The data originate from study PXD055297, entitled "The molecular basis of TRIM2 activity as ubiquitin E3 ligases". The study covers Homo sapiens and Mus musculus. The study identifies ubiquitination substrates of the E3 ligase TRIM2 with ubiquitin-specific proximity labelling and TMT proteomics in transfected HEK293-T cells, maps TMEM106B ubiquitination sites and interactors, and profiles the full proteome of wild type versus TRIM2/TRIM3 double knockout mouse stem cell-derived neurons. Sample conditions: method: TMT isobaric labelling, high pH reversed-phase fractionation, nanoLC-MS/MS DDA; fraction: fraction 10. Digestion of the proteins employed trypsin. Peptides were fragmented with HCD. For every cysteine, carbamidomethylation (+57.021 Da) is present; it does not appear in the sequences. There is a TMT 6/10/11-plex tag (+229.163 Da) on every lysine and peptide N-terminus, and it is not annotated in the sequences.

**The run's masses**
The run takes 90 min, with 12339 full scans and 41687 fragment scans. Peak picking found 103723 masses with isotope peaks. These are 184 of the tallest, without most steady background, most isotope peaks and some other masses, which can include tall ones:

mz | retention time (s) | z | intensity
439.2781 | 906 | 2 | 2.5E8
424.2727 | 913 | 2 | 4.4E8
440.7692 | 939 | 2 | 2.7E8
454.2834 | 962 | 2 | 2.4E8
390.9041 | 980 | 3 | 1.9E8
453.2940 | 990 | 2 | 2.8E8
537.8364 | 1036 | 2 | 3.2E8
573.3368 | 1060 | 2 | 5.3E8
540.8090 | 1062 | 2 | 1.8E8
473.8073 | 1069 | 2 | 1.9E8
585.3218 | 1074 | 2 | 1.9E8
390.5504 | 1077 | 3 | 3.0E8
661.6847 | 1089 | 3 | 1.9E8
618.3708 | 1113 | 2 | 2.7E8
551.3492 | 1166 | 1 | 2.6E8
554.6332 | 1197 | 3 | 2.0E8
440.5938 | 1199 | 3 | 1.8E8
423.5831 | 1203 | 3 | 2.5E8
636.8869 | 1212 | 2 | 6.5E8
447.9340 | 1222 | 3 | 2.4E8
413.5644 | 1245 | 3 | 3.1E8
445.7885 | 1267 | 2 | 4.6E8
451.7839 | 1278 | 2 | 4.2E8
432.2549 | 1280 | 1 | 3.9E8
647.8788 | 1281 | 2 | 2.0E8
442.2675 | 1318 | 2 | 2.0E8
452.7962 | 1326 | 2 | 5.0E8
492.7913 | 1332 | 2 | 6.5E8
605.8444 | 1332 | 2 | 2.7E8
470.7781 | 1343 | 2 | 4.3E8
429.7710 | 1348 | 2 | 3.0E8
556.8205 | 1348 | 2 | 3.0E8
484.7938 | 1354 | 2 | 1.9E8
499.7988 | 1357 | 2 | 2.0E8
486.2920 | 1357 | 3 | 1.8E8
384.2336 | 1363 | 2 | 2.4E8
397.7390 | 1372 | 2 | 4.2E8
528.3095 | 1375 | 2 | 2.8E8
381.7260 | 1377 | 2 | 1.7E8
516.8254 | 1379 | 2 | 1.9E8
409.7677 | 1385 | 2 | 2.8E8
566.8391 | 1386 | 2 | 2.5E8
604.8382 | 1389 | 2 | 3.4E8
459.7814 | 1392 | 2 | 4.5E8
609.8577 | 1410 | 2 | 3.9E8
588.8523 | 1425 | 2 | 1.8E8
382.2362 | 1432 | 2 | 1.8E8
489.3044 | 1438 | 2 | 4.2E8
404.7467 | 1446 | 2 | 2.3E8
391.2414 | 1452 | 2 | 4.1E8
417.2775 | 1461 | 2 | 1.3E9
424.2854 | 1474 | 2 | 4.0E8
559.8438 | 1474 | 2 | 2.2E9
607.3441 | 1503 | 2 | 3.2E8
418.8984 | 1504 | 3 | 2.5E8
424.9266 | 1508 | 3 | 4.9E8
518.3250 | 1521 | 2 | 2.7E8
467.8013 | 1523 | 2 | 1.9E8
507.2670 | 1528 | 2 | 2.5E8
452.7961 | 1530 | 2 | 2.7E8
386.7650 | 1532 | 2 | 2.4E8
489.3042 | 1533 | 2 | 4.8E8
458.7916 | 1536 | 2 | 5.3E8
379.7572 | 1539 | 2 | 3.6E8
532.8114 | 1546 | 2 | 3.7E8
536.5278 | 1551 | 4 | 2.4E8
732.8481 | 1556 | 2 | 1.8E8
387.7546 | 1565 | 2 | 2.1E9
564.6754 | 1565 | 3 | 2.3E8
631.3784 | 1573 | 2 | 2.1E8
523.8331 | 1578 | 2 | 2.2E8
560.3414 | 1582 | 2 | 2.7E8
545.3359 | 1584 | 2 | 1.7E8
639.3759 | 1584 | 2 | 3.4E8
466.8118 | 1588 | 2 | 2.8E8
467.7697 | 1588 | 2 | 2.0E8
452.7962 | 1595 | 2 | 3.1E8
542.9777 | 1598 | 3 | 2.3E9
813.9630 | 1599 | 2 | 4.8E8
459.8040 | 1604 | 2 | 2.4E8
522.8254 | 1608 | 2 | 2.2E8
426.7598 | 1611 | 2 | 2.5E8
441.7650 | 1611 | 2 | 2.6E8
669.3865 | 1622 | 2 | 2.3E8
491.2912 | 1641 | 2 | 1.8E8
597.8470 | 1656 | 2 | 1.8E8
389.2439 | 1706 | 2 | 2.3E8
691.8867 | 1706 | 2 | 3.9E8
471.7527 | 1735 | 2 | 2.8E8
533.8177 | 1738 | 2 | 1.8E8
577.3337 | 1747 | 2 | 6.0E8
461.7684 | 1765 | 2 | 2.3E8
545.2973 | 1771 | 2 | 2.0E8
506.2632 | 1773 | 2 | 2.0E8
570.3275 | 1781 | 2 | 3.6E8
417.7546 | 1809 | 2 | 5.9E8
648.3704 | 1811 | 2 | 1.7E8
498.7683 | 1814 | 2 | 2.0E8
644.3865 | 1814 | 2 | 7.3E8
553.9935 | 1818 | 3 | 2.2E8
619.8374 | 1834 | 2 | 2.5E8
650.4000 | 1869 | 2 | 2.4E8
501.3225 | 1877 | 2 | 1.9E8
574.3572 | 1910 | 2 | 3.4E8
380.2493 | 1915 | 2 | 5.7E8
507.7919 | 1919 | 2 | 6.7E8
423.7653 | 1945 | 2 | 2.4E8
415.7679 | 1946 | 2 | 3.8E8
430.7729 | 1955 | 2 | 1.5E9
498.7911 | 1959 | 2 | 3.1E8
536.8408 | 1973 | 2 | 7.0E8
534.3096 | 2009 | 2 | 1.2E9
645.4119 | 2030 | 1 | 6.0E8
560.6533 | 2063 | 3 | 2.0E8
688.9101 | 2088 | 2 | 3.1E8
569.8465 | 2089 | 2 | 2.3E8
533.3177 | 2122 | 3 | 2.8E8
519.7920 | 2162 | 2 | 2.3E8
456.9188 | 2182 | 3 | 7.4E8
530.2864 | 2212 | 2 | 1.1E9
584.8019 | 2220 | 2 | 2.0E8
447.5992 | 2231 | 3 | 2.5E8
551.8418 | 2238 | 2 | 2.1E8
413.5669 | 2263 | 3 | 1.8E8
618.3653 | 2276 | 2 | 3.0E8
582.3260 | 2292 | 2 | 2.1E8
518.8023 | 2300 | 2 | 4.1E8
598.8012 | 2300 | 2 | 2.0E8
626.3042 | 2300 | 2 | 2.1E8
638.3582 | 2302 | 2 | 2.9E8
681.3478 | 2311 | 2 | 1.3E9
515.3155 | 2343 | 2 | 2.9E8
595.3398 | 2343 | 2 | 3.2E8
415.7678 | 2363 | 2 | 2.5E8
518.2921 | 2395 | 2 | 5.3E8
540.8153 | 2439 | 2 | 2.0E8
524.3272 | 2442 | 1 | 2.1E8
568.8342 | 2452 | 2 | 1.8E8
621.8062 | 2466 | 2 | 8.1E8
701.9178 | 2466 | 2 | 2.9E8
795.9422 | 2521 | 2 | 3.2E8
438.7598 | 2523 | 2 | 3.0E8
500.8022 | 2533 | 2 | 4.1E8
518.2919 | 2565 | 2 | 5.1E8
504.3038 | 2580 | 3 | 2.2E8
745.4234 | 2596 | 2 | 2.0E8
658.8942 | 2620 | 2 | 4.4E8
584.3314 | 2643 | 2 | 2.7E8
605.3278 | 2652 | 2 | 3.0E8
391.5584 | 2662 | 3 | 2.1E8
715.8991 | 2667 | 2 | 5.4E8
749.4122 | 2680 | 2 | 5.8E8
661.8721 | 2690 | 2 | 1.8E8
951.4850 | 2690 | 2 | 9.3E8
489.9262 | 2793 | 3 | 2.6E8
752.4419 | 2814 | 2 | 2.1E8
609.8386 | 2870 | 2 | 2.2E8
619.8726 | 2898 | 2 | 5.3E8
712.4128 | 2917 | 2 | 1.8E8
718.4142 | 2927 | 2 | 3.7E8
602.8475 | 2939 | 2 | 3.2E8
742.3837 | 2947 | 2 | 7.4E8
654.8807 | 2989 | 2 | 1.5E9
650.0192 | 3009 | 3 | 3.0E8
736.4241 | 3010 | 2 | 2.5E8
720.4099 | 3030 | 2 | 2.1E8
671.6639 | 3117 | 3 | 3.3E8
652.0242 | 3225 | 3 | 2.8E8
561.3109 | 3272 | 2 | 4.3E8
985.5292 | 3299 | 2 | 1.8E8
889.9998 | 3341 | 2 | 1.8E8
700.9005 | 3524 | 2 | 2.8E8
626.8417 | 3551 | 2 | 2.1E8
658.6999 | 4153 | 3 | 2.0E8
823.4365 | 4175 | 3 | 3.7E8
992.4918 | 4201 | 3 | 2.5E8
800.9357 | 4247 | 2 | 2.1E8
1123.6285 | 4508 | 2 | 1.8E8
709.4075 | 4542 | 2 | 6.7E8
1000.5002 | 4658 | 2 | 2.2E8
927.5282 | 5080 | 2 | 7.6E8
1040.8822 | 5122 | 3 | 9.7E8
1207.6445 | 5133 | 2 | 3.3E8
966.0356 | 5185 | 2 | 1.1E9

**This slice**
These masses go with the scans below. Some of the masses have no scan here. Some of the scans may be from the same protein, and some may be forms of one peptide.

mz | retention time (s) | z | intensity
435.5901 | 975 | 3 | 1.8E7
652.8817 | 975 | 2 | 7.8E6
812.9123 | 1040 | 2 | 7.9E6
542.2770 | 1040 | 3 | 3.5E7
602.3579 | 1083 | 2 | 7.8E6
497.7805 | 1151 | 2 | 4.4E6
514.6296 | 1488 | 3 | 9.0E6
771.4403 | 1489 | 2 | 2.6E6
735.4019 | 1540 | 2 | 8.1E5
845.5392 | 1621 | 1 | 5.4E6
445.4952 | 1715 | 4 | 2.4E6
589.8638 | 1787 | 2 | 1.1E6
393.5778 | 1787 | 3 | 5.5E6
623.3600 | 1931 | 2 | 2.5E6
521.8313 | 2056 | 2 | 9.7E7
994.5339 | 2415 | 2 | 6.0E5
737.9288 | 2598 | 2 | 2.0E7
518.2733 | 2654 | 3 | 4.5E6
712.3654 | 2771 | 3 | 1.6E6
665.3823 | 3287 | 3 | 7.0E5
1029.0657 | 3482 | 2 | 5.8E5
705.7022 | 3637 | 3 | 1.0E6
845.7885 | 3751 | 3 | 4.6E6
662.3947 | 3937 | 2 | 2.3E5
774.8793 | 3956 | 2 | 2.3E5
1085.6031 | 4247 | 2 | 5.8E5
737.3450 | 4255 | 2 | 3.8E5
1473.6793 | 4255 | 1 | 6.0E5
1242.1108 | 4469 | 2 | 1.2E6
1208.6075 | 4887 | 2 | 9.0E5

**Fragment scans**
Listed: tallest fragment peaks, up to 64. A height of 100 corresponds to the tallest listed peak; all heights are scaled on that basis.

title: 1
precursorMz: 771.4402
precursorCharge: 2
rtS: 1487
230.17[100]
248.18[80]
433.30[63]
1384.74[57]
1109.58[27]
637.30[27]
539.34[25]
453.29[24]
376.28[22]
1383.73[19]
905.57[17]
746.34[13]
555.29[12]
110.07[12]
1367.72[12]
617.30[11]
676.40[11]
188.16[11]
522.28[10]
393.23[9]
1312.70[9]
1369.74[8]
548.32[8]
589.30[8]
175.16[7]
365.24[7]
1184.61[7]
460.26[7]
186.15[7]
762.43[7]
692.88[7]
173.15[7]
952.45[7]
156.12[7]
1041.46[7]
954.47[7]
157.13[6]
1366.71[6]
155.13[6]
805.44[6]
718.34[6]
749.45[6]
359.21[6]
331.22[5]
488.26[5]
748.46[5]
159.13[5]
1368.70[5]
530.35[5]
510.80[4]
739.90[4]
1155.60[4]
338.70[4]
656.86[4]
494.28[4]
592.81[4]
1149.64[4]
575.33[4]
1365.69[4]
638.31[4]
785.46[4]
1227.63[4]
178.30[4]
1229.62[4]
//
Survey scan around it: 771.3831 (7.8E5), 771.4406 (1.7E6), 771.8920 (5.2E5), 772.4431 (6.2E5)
ID: YEDKDGK (99%)
Source protein: Aflatoxin B1 aldehyde reductase member 2 (Akr7a2, Q8CG76) (or a close relative)
Fragment matches:
  376.28 y1
  433.30 y2
  548.32 y3
  905.57 y4
  453.29 y4(2+)
  510.80 y5(2+)
  1149.64 y6
  575.33 y6(2+)
  393.23 b1
  522.28 b2
  637.30 b3
  1109.58 b5
  555.29 b5(2+)
  365.24 a1
  494.28 a2
  762.43 precursor-H2O(2+)
  230.17 intact tag

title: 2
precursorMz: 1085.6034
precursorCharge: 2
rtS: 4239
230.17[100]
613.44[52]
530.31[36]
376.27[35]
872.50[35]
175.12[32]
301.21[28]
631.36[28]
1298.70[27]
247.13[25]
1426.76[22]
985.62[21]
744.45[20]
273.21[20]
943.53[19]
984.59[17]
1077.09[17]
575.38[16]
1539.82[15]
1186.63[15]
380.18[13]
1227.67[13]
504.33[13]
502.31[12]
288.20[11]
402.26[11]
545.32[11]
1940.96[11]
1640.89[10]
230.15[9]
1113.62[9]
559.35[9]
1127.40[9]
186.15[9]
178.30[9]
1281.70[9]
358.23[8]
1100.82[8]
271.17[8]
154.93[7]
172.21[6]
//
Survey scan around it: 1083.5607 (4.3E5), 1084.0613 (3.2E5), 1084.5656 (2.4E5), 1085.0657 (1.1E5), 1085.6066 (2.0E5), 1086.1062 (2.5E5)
ID: ATQTLQANEAANDVLILR (99%)
Source protein: Mitotic deacetylase associated SANT domain protein (Mideas, E9Q2I4)
Fragment matches:
  175.12 y1
  288.20 y2
  613.44 y5
  984.59 y9
  1113.62 y10
  1227.67 y11
  1298.70 y12
  1426.76 y13
  1640.89 y15
  301.21 b1
  402.26 b2
  530.31 b3
  631.36 b4
  744.45 b5
  872.50 b6
  943.53 b7
  1186.63 b9
  271.17 y2-NH3
  273.21 a1
  502.31 a3
  1077.09 precursor-NH3(2+)
  230.17 intact tag

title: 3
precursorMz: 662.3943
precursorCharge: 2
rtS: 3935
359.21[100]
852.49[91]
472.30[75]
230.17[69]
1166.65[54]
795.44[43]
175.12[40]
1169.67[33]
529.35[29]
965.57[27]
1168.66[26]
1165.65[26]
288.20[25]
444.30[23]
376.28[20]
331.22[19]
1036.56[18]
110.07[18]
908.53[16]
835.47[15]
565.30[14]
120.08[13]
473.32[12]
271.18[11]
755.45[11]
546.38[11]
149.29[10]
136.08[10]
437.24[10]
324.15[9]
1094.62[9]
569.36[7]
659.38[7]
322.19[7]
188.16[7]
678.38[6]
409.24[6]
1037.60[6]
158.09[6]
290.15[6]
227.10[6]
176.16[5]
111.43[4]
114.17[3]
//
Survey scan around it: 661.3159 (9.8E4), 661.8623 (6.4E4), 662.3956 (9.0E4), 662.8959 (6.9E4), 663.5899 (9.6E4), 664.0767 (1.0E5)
ID: ELPPELQIR (99%)
Source protein: E3 ubiquitin-protein ligase UBR1 (Ubr1, O70481)
Fragment matches:
  175.12 y1
  288.20 y2
  529.35 y4
  755.45 y6
  852.49 y7
  965.57 y8
  359.21 b1
  472.30 b2
  795.44 b5
  908.53 b6
  158.09 y1-NH3
  271.18 y2-NH3
  835.47 y7-NH3
  331.22 a1
  444.30 a2
  227.10 int PE
  324.15 int PPE
  437.24 int LPPE
  565.30 int PPELQ
  678.38 int PPELQI
  230.17 intact tag

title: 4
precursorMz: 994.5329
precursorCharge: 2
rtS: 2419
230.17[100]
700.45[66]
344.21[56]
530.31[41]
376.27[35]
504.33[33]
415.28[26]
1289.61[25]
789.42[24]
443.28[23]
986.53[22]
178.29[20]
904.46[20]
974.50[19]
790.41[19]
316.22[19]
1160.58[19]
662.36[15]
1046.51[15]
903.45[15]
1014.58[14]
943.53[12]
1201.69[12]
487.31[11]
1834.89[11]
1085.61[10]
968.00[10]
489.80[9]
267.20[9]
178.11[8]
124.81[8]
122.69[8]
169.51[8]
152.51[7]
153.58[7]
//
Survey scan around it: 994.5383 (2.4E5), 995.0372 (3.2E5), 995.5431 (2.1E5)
ID: NVSMQNAANEPVQK (99%)
Source protein: Vacuolar protein sorting 13D (Vps13d, B1ART2)
Fragment matches:
  376.27 y1
  504.33 y2
  700.45 y4
  943.53 y6
  1014.58 y7
  1085.61 y8
  344.21 b1
  443.28 b2
  530.31 b3
  789.42 b5
  903.45 b6
  974.50 b7
  487.31 y2-NH3
  316.22 a1
  415.28 a2
  230.17 intact tag

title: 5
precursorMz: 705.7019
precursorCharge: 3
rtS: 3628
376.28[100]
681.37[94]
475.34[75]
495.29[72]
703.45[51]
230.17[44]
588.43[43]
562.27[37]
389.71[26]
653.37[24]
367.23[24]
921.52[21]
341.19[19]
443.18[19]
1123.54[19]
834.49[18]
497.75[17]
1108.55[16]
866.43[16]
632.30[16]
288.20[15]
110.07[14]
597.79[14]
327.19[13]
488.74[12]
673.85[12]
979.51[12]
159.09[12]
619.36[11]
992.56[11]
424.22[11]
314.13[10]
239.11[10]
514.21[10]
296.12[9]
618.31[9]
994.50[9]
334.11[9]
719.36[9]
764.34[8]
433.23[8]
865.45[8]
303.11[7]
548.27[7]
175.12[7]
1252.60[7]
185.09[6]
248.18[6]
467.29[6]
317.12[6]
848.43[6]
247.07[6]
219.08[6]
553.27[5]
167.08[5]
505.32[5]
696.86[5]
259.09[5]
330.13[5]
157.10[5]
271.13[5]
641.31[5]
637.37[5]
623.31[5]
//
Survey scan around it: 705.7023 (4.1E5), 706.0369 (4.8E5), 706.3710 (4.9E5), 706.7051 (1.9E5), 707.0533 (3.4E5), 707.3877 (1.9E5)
ID: HQWPSEEASMDLVK (99%)
Source protein: Actin filament-associated protein 1 (Afap1, Q80YS6)
Fragment matches:
  376.28 y1
  475.34 y2
  588.43 y3
  703.45 y4
  834.49 y5
  921.52 y6
  992.56 y7
  367.23 b1
  495.29 b2
  681.37 b3
  341.19 b3(2+)
  389.71 b4(2+)
  865.45 b5
  433.23 b5(2+)
  994.50 b6
  497.75 b6(2+)
  1123.54 b7
  562.27 b7(2+)
  597.79 b8(2+)
  641.31 b9(2+)
  764.34 b11(2+)
  866.43 y13-NH3(2+)
  848.43 b5-NH3
  424.22 b5-H2O(2+)
  488.74 b6-H2O(2+)
  553.27 b7-H2O(2+)
  632.30 b9-H2O(2+)
  467.29 a2
  653.37 a3
  157.10 int PS-CO
  167.08 int PS-H2O
  185.09 int PS
  219.08 int SM
  247.07 int MD
  259.09 int EE
  296.12 int PSE-H2O
  314.13 int PSE
  330.13 int EEA
  334.11 int SMD
  443.18 int PSEE
  514.21 int PSEEA
  110.07 immonium H
  159.09 immonium W
  230.17 intact tag

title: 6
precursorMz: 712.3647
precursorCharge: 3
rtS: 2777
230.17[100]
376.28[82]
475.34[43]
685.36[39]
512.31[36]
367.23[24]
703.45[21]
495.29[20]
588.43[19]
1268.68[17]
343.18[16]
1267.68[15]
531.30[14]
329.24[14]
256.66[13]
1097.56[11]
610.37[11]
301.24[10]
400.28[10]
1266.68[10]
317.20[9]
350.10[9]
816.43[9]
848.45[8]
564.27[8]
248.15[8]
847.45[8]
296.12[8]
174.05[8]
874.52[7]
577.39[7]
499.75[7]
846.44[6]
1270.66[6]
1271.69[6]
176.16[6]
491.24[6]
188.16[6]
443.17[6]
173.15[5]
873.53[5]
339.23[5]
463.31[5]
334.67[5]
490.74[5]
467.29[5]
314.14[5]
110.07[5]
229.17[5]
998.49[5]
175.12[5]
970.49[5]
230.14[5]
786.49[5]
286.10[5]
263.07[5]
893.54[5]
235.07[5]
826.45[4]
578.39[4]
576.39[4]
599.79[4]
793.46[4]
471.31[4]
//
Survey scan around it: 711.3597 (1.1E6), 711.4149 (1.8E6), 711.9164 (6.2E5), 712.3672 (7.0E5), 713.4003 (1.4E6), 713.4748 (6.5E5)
Relative to scan 5, the neutral mass is about 19.99 Da heavier. Recurring here: that scan's b1, b2, y1, y2, y3 and y4.
ID: HQW[Trp->Kynurenin]PSEEASM[Oxidation]DLVK (90%)
Source protein: Actin filament-associated protein 1 (Afap1, Q80YS6)
Fragment matches:
  376.28 y1
  475.34 y2
  588.43 y3
  703.45 y4
  367.23 b1
  495.29 b2
  248.15 b2(2+)
  685.36 b3
  343.18 b3(2+)
  998.49 b6
  499.75 b6(2+)
  564.27 b7(2+)
  599.79 b8(2+)
  786.49 y5-CH4SO
  334.67 b3-NH3(2+)
  490.74 b6-H2O(2+)
  339.23 a1
  467.29 a2
  970.49 a6
  235.07 int SM[Oxidation]
  263.07 int M[Oxidation]D
  296.12 int PSE-H2O
  314.14 int PSE
  350.10 int SM[Oxidation]D
  443.17 int PSEE
  110.07 immonium H
  230.17 intact tag
  491.24 b6-H2O(2+) isotope

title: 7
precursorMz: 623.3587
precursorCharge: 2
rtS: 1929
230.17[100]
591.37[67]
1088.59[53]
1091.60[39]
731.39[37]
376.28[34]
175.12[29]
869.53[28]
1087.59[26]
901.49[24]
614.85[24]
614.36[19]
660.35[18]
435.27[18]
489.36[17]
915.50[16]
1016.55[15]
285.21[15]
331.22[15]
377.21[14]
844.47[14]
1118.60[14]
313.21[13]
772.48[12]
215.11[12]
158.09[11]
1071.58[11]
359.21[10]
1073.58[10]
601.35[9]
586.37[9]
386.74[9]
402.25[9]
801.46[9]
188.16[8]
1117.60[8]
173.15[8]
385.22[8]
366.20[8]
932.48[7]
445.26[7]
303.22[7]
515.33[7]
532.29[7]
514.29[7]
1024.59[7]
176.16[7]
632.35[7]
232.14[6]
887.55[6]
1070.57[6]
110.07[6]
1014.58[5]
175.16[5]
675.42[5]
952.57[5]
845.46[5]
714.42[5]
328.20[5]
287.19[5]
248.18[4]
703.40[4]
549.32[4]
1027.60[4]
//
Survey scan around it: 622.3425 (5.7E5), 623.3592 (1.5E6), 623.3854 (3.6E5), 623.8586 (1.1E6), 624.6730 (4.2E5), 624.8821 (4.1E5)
ID: TNSQALGLGR (99%)
Source protein: Tissue-type plasminogen activator (Plat, P11214)
Fragment matches:
  175.12 y1
  232.14 y2
  402.25 y4
  515.33 y5
  586.37 y6
  714.42 y7
  801.46 y8
  915.50 y9
  331.22 b1
  445.26 b2
  532.29 b3
  660.35 b4
  731.39 b5
  844.47 b6
  901.49 b7
  1014.58 b8
  158.09 y1-NH3
  215.11 y2-NH3
  328.20 y3-NH3
  385.22 y4-NH3
  303.22 a1
  632.35 a4
  703.40 a5
  614.36 precursor-H2O(2+)
  614.85 precursor-NH3(2+)
  230.17 intact tag

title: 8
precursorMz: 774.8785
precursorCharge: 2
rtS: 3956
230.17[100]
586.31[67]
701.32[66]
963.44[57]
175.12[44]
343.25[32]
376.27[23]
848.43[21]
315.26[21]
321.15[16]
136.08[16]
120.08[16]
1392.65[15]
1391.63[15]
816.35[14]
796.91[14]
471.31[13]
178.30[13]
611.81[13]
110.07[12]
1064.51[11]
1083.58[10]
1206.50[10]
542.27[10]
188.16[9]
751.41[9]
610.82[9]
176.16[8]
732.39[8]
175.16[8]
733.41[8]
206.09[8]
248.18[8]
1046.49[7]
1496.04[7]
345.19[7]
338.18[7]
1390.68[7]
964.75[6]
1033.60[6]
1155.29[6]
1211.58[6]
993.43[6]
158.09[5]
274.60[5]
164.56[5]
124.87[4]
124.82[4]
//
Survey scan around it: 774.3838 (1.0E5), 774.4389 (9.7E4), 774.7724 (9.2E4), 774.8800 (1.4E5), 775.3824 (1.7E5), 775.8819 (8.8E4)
ID: IQDFN[Deamidated]DTFYR (98%)
Source protein: NEDD8-activating enzyme E1 catalytic subunit (Uba3, Q8C878)
Fragment matches:
  175.12 y1
  338.18 y2
  701.32 y5
  816.35 y6
  1206.50 y9
  343.25 b1
  471.31 b2
  733.41 b4
  848.43 b5
  1064.51 b7
  1211.58 b8
  158.09 y1-NH3
  321.15 y2-NH3
  1046.49 b7-H2O
  315.26 a1
  120.08 immonium F
  136.08 immonium Y
  230.17 intact tag

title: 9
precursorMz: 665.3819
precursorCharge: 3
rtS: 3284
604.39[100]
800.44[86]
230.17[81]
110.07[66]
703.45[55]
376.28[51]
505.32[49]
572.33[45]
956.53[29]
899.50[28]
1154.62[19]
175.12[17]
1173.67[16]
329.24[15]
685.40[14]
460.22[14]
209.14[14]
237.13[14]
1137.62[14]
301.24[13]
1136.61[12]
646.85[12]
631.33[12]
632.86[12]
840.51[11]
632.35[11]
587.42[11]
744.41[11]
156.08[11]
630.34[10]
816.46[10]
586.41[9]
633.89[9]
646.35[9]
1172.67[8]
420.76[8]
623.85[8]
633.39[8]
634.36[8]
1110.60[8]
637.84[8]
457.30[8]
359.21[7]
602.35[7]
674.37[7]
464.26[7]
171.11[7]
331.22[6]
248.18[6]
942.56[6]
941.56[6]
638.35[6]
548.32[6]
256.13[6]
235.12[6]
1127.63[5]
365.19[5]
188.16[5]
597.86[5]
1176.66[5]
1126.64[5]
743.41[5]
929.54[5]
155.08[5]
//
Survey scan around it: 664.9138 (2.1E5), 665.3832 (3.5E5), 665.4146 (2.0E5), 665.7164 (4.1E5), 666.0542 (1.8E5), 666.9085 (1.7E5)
ID: VQDIDVGPTHVVEK (99%)
Source protein: Vacuolar protein sorting 13D (Vps13d, B1ART2)
Fragment matches:
  376.28 y1
  505.32 y2
  604.39 y3
  703.45 y4
  840.51 y5
  420.76 y5(2+)
  941.56 y6
  548.32 y8(2+)
  597.86 y9(2+)
  329.24 b1
  457.30 b2
  572.33 b3
  685.40 b4
  800.44 b5
  899.50 b6
  956.53 b7
  1154.62 b9
  646.35 b10(2+)
  1136.61 b9-H2O
  301.24 a1
  1126.64 a9
  155.08 int GP
  209.14 int HV-CO
  237.13 int HV
  256.13 int GPT
  110.07 immonium H
  230.17 intact tag
  646.85 b10(2+) isotope
  942.56 y6 isotope
  1137.62 b9-H2O isotope

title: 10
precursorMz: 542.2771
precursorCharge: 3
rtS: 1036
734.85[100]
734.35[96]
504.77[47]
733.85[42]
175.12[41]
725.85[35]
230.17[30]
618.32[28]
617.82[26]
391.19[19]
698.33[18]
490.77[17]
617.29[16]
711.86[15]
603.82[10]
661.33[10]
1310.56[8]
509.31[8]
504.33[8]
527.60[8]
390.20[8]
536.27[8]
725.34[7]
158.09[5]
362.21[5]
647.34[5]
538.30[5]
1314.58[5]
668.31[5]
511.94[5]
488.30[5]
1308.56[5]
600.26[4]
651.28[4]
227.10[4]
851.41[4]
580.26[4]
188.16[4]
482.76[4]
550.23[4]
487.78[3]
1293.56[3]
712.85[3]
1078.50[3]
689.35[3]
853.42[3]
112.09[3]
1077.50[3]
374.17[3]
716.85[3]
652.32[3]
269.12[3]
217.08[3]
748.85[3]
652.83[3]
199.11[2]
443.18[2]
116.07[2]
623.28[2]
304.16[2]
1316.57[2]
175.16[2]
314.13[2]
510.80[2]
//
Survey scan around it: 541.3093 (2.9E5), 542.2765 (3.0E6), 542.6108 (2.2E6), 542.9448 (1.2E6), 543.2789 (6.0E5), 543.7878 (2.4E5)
ID: CCTKPESER (99%)
Source protein: Albumin (ALB, P02769, Bos taurus), a common contaminant
Fragment matches:
  175.12 y1
  304.16 y2
  391.19 y3
  617.29 y5
  487.78 y6(2+)
  538.30 y7(2+)
  618.32 y8(2+)
  390.20 b1
  550.23 b2
  651.28 b3
  504.77 b4(2+)
  617.82 b6(2+)
  661.33 b7(2+)
  158.09 y1-NH3
  374.17 y3-NH3
  600.26 y5-NH3
  716.85 b8-H2O(2+)
  362.21 a1
  623.28 a3
  536.27 precursor-H2O(3+)
  314.13 int PES
  443.18 int PESE
  112.09 immonium R-NH3
  230.17 intact tag

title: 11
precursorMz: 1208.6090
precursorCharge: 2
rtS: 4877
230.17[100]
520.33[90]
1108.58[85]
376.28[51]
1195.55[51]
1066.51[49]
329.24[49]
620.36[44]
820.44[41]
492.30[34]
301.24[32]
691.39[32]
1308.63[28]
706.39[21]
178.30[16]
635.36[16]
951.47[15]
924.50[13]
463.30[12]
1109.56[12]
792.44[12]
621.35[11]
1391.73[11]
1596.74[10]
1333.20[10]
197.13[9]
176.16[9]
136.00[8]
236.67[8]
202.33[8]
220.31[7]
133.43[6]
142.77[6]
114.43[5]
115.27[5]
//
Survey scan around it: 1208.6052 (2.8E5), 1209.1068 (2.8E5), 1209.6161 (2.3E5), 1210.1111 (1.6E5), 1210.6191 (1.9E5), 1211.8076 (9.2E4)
ID: VYQAEMDELPSAFADGSK (99%)
Source protein: Repulsive guidance molecule A (Rgma, Q6PCX7)
Fragment matches:
  376.28 y1
  463.30 y2
  520.33 y3
  635.36 y4
  706.39 y5
  924.50 y7
  1108.58 y9
  329.24 b1
  492.30 b2
  620.36 b3
  691.39 b4
  820.44 b5
  1066.51 b7
  1195.55 b8
  1308.63 b9
  301.24 a1
  792.44 a5
  230.17 intact tag

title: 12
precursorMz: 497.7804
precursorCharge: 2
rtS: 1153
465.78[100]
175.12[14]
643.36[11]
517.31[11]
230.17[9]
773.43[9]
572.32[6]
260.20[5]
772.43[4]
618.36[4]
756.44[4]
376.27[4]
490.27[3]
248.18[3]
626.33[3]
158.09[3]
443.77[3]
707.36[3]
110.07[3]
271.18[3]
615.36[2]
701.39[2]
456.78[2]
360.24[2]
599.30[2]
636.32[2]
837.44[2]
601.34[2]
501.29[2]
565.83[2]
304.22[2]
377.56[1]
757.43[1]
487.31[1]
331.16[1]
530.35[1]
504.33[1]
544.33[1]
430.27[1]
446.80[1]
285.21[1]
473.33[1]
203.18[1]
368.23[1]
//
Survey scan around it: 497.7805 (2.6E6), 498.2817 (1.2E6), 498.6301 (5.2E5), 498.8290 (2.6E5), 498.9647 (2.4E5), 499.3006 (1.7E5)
ID: M[Oxidation]TSAALR (99%)
Source protein: Aflatoxin B1 aldehyde reductase member 2 (Akr7a2, Q8CG76) (or a close relative)
Fragment matches:
  175.12 y1
  430.27 y4
  517.31 y5
  618.36 y6
  636.32 b4
  707.36 b5
  158.09 y1-NH3
  271.18 y2-NH3
  572.32 b4-CH4SO
  643.36 b5-CH4SO
  465.78 precursor-CH4SO(2+)
  230.17 intact tag

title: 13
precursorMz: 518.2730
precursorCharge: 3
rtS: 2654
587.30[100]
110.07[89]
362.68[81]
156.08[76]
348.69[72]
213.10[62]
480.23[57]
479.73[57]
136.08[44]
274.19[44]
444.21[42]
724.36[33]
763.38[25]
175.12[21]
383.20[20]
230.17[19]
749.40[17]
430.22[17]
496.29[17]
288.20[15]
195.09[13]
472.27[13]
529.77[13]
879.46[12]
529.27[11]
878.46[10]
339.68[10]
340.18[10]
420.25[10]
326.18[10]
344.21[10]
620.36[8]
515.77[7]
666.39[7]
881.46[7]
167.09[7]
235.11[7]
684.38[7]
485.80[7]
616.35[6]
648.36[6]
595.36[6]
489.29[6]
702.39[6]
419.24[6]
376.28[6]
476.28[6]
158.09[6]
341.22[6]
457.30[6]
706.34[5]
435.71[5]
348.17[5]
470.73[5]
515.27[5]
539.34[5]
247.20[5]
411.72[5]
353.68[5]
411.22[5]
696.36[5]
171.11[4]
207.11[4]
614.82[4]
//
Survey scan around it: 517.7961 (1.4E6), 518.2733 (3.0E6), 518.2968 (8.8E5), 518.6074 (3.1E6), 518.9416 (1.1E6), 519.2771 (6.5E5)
ID: NQDHYAVLGLGH (99%)
Source protein: DnaJ homolog subfamily C member 2 (Dnajc2, P54103)
Fragment matches:
  156.08 y1
  213.10 y2
  326.18 y3
  383.20 y4
  496.29 y5
  595.36 y6
  666.39 y7
  344.21 b1
  472.27 b2
  587.30 b3
  724.36 b4
  362.68 b4(2+)
  444.21 b5(2+)
  479.73 b6(2+)
  529.27 b7(2+)
  195.09 y2-H2O
  706.34 b4-H2O
  353.68 b4-H2O(2+)
  470.73 b6-H2O(2+)
  696.36 a4
  171.11 int AV
  207.11 int YA-CO
  235.11 int YA
  341.22 int AVLG
  110.07 immonium H
  136.08 immonium Y
  230.17 intact tag
  480.23 b6(2+) isotope
  529.77 b7(2+) isotope

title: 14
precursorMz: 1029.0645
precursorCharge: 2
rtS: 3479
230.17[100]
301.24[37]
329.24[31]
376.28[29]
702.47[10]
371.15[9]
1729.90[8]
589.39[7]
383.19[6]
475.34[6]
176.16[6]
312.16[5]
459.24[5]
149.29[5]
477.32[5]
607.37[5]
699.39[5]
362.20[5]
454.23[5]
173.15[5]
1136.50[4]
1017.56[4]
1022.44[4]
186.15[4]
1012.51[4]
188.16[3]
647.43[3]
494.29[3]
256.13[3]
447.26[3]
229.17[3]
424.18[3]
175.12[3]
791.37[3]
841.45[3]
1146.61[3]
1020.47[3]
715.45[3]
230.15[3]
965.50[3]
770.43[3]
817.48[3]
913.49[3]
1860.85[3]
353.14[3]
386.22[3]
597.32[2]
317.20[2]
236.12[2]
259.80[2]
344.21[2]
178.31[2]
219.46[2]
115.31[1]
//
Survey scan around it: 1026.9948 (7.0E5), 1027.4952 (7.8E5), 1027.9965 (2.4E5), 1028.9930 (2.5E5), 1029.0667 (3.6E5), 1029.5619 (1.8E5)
ID: VPGTDAAAQAEDLNVK (99%)
Source protein: Mitotic deacetylase associated SANT domain protein (Mideas, E9Q2I4)
Fragment matches:
  376.28 y1
  475.34 y2
  589.39 y3
  702.47 y4
  817.48 y5
  1017.56 y7
  329.24 b1
  699.39 b5
  770.43 b6
  841.45 b7
  301.24 a1
  256.13 int PGT
  371.15 int PGTD
  230.17 intact tag

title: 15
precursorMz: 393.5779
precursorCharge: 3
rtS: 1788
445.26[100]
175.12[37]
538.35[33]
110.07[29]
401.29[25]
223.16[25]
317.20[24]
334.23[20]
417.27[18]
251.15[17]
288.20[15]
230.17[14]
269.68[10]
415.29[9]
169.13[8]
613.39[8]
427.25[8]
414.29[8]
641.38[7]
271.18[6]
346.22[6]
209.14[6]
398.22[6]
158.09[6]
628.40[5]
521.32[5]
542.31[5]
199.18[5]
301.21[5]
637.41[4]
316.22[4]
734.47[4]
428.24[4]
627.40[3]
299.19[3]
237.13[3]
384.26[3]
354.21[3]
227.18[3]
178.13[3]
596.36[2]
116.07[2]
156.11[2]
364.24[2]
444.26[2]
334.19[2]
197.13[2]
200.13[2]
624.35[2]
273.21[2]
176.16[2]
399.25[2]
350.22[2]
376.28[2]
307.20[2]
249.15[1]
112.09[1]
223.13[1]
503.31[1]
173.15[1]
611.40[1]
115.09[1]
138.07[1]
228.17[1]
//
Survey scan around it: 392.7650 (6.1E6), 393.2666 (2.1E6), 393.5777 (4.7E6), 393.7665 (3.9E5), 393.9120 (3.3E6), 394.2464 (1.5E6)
ID: SQPVHILR (99%)
Source protein: Growth factor receptor-bound protein 10 (Grb10, Q60760)
Fragment matches:
  175.12 y1
  288.20 y2
  401.29 y3
  538.35 y4
  269.68 y4(2+)
  637.41 y5
  734.47 y6
  317.20 b1
  445.26 b2
  542.31 b3
  641.38 b4
  158.09 y1-NH3
  271.18 y2-NH3
  384.26 y3-NH3
  521.32 y4-NH3
  427.25 b2-H2O
  428.24 b2-NH3
  624.35 b4-NH3
  417.27 a2
  613.39 a4
  169.13 int PV-CO
  197.13 int PV
  199.18 int IL-CO
  223.16 int HI-CO
  227.18 int IL
  237.13 int VH
  251.15 int HI
  334.19 int PVH
  350.22 int VHI
  364.24 int HIL
  110.07 immonium H
  112.09 immonium R-NH3
  230.17 intact tag

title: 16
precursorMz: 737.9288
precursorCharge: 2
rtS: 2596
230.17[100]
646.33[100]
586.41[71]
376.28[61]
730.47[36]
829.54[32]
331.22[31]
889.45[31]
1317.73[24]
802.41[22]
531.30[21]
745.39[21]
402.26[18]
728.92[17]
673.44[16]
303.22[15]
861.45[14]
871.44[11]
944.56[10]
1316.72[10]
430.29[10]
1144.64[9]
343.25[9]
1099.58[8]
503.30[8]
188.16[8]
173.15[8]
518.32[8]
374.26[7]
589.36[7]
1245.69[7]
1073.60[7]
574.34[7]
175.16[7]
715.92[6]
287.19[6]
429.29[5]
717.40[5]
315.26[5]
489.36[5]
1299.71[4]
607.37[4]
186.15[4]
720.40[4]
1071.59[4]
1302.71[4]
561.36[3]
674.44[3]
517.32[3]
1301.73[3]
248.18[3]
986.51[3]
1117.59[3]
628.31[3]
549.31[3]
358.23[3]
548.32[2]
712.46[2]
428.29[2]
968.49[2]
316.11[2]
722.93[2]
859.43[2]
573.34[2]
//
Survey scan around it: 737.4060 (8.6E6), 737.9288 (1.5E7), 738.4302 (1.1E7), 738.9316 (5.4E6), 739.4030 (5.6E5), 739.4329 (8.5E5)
ID: TAEDVGSPLK (99%)
Source protein: Integrin alpha-3 (Itga3, Q62470)
Fragment matches:
  376.28 y1
  489.36 y2
  586.41 y3
  673.44 y4
  730.47 y5
  829.54 y6
  944.56 y7
  1073.60 y8
  1144.64 y9
  331.22 b1
  402.26 b2
  531.30 b3
  646.33 b4
  745.39 b5
  802.41 b6
  889.45 b7
  986.51 b8
  1099.58 b9
  712.46 y5-H2O
  628.31 b4-H2O
  871.44 b7-H2O
  968.49 b8-H2O
  303.22 a1
  374.26 a2
  503.30 a3
  717.40 a5
  861.45 a7
  1071.59 a9
  728.92 precursor-H2O(2+)
  316.11 int AED
  230.17 intact tag

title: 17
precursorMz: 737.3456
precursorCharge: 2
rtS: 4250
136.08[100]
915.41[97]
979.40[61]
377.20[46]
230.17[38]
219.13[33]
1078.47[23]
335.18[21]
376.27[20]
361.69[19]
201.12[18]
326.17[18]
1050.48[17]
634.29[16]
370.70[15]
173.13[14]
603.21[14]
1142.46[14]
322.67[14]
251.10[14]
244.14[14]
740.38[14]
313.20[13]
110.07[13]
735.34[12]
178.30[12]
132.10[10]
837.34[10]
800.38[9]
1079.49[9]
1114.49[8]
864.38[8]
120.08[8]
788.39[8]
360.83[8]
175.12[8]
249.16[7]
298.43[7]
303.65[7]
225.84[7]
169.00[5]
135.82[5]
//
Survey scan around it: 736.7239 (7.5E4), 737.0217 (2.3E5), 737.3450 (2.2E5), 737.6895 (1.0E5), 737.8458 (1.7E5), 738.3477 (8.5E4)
ID: M[Oxidation]PCTEDYLSL (99%)
Source protein: Albumin (ALB, P02769, Bos taurus), a common contaminant
Fragment matches:
  132.10 y1
  219.13 y2
  377.20 b1
  634.29 b3
  735.34 b4
  864.38 b5
  979.40 b6
  1142.46 b7
  201.12 y2-H2O
  800.38 b5-CH4SO
  915.41 b6-CH4SO
  1078.47 b7-CH4SO
  603.21 int PCTED
  136.08 immonium Y
  230.17 intact tag

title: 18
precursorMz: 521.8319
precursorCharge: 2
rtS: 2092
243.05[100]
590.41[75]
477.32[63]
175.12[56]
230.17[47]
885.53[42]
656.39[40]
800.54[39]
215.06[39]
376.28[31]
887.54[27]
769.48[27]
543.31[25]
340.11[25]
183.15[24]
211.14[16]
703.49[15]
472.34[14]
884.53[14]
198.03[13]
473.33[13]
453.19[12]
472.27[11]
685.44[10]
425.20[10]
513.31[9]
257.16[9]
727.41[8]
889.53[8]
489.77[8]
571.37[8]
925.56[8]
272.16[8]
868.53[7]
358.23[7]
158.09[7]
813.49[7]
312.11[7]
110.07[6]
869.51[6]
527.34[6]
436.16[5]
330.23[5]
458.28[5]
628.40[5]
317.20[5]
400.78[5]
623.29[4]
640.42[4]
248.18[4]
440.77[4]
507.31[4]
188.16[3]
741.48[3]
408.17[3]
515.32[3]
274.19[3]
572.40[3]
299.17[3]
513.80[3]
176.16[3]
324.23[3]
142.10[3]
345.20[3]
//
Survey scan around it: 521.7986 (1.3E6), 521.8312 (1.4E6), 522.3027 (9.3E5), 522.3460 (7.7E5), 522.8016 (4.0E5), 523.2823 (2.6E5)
ID: QNALLVR (30%) or QNAILVR (30%) or QNALIVR (30%)
Mass alone cannot separate the I and L versions.
Source protein: Albumin (ALB, P02769, Bos taurus), a common contaminant
Fragment matches (best match):
  175.12 y1
  274.19 y2
  685.44 y6
  358.23 b1
  472.27 b2
  543.31 b3
  656.39 b4
  769.48 b5
  158.09 y1-NH3
  257.16 y2-NH3
  330.23 a1
  515.32 a3
  628.40 a4
  741.48 a5
  513.31 precursor-NH3(2+)
  299.17 int NAL
  230.17 intact tag

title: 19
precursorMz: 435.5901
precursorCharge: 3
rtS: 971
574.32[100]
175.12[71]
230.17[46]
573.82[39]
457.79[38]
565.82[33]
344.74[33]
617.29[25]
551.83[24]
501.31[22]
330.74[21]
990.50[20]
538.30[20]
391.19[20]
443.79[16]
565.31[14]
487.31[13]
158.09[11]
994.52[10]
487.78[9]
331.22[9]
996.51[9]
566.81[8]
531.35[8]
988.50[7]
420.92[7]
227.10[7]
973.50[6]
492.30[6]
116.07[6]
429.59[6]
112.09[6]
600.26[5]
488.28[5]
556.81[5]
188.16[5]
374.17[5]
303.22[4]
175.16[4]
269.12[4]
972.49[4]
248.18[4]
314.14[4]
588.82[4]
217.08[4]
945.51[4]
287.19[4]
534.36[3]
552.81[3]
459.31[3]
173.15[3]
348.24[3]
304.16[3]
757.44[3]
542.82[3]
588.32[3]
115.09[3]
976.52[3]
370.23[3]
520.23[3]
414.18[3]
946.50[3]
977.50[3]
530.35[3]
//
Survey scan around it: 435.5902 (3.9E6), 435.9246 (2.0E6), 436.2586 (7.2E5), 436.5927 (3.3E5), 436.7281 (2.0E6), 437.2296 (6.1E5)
Relative to scan 10, the neutral mass is about 320.06 Da lighter. Shared peaks include scan 10's y1, y2, y3 and y5. Shifted by that mass, divided by the ion's charge: scan 10's b3 to 331.22 (b1 here), b4(2+) to 344.74 (b2(2+) here), b6(2+) to 457.79 (b4(2+) here), b7(2+) to 501.31 (b5(2+) here).
ID: TKPESER (99%)
Source protein: Albumin (ALB, P02769, Bos taurus), a common contaminant
Fragment matches:
  175.12 y1
  304.16 y2
  391.19 y3
  520.23 y4
  617.29 y5
  331.22 b1
  344.74 b2(2+)
  457.79 b4(2+)
  501.31 b5(2+)
  158.09 y1-NH3
  374.17 y3-NH3
  600.26 y5-NH3
  492.30 b5-H2O(2+)
  303.22 a1
  429.59 precursor-H2O(3+)
  314.14 int PES
  112.09 immonium R-NH3
  230.17 intact tag

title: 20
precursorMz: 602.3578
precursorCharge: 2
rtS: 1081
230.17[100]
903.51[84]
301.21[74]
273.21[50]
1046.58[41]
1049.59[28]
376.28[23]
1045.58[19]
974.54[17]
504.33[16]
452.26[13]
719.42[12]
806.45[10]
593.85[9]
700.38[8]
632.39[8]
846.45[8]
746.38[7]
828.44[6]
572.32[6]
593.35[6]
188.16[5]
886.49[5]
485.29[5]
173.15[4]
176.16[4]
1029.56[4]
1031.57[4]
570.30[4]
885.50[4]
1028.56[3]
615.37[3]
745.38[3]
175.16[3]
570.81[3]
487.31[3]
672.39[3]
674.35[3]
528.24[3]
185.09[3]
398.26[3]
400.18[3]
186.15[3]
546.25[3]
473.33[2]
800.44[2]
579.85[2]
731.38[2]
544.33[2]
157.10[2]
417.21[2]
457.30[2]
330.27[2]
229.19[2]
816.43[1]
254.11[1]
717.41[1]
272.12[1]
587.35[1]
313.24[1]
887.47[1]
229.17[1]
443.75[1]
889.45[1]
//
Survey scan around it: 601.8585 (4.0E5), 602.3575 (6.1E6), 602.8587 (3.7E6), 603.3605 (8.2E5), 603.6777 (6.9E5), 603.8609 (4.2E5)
ID: APSSQQK (99%)
Source protein: Actin filament-associated protein 1 (Afap1, Q80YS6)
Fragment matches:
  376.28 y1
  504.33 y2
  632.39 y3
  719.42 y4
  806.45 y5
  903.51 y6
  452.26 y6(2+)
  301.21 b1
  398.26 b2
  485.29 b3
  572.32 b4
  700.38 b5
  828.44 b6
  487.31 y2-NH3
  615.37 y3-NH3
  885.50 y6-H2O
  886.49 y6-NH3
  443.75 y6-NH3(2+)
  273.21 a1
  457.30 a3
  544.33 a4
  672.39 a5
  800.44 a6
  593.35 precursor-H2O(2+)
  593.85 precursor-NH3(2+)
  157.10 int PS-CO
  185.09 int PS
  254.11 int PSS-H2O
  272.12 int PSS
  400.18 int PSSQ
  528.24 int PSSQQ
  230.17 intact tag

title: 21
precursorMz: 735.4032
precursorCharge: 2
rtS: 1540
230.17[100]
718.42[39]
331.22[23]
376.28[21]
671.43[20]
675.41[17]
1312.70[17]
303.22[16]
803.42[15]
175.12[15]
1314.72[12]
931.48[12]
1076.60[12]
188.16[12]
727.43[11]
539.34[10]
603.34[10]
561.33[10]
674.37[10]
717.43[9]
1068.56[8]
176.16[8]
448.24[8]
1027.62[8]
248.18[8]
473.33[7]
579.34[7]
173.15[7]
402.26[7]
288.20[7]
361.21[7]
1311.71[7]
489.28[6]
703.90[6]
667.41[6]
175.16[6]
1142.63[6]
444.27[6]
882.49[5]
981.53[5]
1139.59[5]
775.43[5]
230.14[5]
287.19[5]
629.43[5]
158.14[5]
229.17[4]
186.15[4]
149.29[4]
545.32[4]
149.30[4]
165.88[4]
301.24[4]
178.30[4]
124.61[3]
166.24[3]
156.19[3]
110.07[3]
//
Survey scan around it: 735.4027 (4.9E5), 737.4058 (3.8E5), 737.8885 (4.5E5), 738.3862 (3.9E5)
ID: TASNAEQYK (99%)
Source protein: Actin filament-associated protein 1 (Afap1, Q80YS6)
Fragment matches:
  376.28 y1
  539.34 y2
  667.41 y3
  981.53 y6
  1068.56 y7
  1139.59 y8
  331.22 b1
  402.26 b2
  489.28 b3
  603.34 b4
  674.37 b5
  803.42 b6
  931.48 b7
  303.22 a1
  230.17 intact tag

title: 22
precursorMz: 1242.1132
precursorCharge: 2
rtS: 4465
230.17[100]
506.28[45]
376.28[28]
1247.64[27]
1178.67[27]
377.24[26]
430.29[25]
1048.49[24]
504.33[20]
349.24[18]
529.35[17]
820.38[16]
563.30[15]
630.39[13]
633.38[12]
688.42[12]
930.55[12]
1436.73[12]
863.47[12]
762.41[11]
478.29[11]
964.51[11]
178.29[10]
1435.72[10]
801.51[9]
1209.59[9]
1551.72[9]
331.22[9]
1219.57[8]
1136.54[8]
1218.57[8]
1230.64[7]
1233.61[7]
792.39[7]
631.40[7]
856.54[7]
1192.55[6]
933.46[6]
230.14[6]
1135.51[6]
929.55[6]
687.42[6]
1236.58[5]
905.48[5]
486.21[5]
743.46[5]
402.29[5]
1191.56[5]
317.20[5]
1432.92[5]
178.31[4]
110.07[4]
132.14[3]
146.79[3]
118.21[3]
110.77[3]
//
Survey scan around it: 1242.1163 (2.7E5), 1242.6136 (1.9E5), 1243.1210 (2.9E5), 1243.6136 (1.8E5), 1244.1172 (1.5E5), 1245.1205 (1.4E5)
ID: FEGPCIDSTPWTTEEQK (99%)
Source protein: DnaJ homolog subfamily C member 2 (Dnajc2, P54103)
Fragment matches:
  376.28 y1
  504.33 y2
  633.38 y3
  762.41 y4
  863.47 y5
  964.51 y6
  1247.64 y8
  1435.72 y10
  377.24 b1
  506.28 b2
  563.30 b3
  820.38 b5
  933.46 b6
  1048.49 b7
  1135.51 b8
  1236.58 b9
  1218.57 b9-H2O
  349.24 a1
  478.29 a2
  792.39 a5
  905.48 a6
  1233.61 precursor-NH3(2+)
  230.17 intact tag
  1219.57 b9-H2O isotope

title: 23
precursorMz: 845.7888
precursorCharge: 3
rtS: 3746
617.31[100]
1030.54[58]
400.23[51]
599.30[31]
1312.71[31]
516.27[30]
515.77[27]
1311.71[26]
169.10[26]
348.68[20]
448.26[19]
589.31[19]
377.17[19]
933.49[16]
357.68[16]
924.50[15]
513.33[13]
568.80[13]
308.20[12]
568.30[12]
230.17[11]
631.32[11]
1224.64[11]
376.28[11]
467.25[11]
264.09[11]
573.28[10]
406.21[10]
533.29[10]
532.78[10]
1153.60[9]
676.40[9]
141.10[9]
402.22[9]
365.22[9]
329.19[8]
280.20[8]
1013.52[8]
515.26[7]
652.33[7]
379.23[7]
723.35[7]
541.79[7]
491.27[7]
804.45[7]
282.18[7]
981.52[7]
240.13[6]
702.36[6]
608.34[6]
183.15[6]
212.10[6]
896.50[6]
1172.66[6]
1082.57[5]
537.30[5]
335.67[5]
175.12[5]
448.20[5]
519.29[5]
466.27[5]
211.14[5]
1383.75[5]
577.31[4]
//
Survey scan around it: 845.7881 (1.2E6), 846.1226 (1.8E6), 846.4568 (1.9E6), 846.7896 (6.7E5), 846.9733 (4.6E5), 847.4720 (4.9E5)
ID: GDGGTPPIGTAAPALPPLAHDAPGR (99%)
Source protein: Histone-lysine N-methyltransferase EHMT2 (Ehmt2, Q9Z148)
Fragment matches:
  175.12 y1
  329.19 y3
  400.23 y4
  515.26 y5
  723.35 y7
  933.49 y9
  467.25 y9(2+)
  1030.54 y10
  515.77 y10(2+)
  1311.71 y13
  402.22 b2
  617.31 b5
  924.50 b8
  981.52 b9
  1082.57 b10
  1153.60 b11
  1224.64 b12
  1013.52 y10-NH3
  599.30 b5-H2O
  589.31 a5
  896.50 a8
  141.10 int AP-CO
  169.10 int AP
  183.15 int PI-CO
  211.14 int PI
  240.13 int AAP
  282.18 int PAL
  308.20 int PPI
  365.22 int PPIG
  379.23 int PALP
  466.27 int PPIGT
  537.30 int PPIGTA
  631.32 int PPLAHD
  230.17 intact tag
  516.27 y10(2+) isotope
  1312.71 y13 isotope

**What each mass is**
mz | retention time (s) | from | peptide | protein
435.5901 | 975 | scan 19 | TKPESER | ALB of Bos taurus, a contaminant
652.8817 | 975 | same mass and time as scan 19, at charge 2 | TKPESER | ALB of Bos taurus, a contaminant
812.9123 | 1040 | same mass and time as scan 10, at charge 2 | CCTKPESER | ALB of Bos taurus, a contaminant
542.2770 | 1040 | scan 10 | CCTKPESER | ALB of Bos taurus, a contaminant
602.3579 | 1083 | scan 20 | APSSQQK | Afap1
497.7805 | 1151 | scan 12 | M[Oxidation]TSAALR | Akr7a2 (or a close relative)
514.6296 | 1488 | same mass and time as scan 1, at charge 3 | YEDKDGK | Akr7a2 (or a close relative)
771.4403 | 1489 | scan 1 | YEDKDGK | Akr7a2 (or a close relative)
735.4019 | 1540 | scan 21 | TASNAEQYK | Afap1
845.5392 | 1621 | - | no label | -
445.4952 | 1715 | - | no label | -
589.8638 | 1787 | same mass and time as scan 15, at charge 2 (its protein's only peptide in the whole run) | SQPVHILR | Grb10 (rests on one peptide)
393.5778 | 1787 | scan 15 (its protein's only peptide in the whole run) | SQPVHILR | Grb10 (rests on one peptide)
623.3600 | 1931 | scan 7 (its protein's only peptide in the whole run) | TNSQALGLGR | Plat (rests on one peptide)
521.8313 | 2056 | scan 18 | QNALLVR (I or L uncertain) | ALB of Bos taurus, a contaminant
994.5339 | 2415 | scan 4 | NVSMQNAANEPVQK | Vps13d
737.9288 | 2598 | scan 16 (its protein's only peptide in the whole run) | TAEDVGSPLK | Itga3 (rests on one peptide)
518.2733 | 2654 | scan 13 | NQDHYAVLGLGH | Dnajc2
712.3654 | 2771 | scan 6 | HQW[Trp->Kynurenin]PSEEASM[Oxidation]DLVK | Afap1
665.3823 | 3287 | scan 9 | VQDIDVGPTHVVEK | Vps13d
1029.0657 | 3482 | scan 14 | VPGTDAAAQAEDLNVK | Mideas
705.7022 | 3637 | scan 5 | HQWPSEEASMDLVK | Afap1
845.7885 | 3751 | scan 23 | GDGGTPPIGTAAPALPPLAHDAPGR | Ehmt2
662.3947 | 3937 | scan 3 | ELPPELQIR | Ubr1
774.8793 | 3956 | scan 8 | IQDFN[Deamidated]DTFYR | Uba3
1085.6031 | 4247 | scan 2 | ATQTLQANEAANDVLILR | Mideas
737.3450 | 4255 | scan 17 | M[Oxidation]PCTEDYLSL | ALB of Bos taurus, a contaminant
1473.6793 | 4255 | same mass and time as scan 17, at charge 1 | M[Oxidation]PCTEDYLSL | ALB of Bos taurus, a contaminant
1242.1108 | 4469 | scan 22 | FEGPCIDSTPWTTEEQK | Dnajc2
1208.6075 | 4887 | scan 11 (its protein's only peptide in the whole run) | VYQAEMDELPSAFADGSK | Rgma (rests on one peptide)

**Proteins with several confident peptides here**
- Scans 1 and 12: 2 peptides of Aflatoxin B1 aldehyde reductase member 2 (Akr7a2, Q8CG76). These scans cover residues 247-253 and 299-305 of its 367 residues. Each could also come from a close relative.
- Scans 2 and 14: 2 peptides of Mitotic deacetylase associated SANT domain protein (Mideas, E9Q2I4). These scans cover residues 567-582 and 962-979 of its 1089 residues.
- Scans 4 and 9: 2 peptides of Vacuolar protein sorting 13D (Vps13d, B1ART2). These scans cover residues 179-192 and 839-852 of its 4390 residues.
- Scans 5, 6, 20 and 21: 3 peptides of Actin filament-associated protein 1 (Afap1, Q80YS6). These scans cover residues 138-151, 530-536 and 547-555 of its 731 residues.
- Scans 10, 17, 18 and 19: 4 peptides of Albumin (ALB, P02769, Bos taurus), a common contaminant. These scans cover residues 427-433 and 460-478 of its 607 residues.
- Scans 13 and 22: 2 peptides of DnaJ homolog subfamily C member 2 (Dnajc2, P54103). These scans cover residues 86-97 and 544-560 of its 621 residues.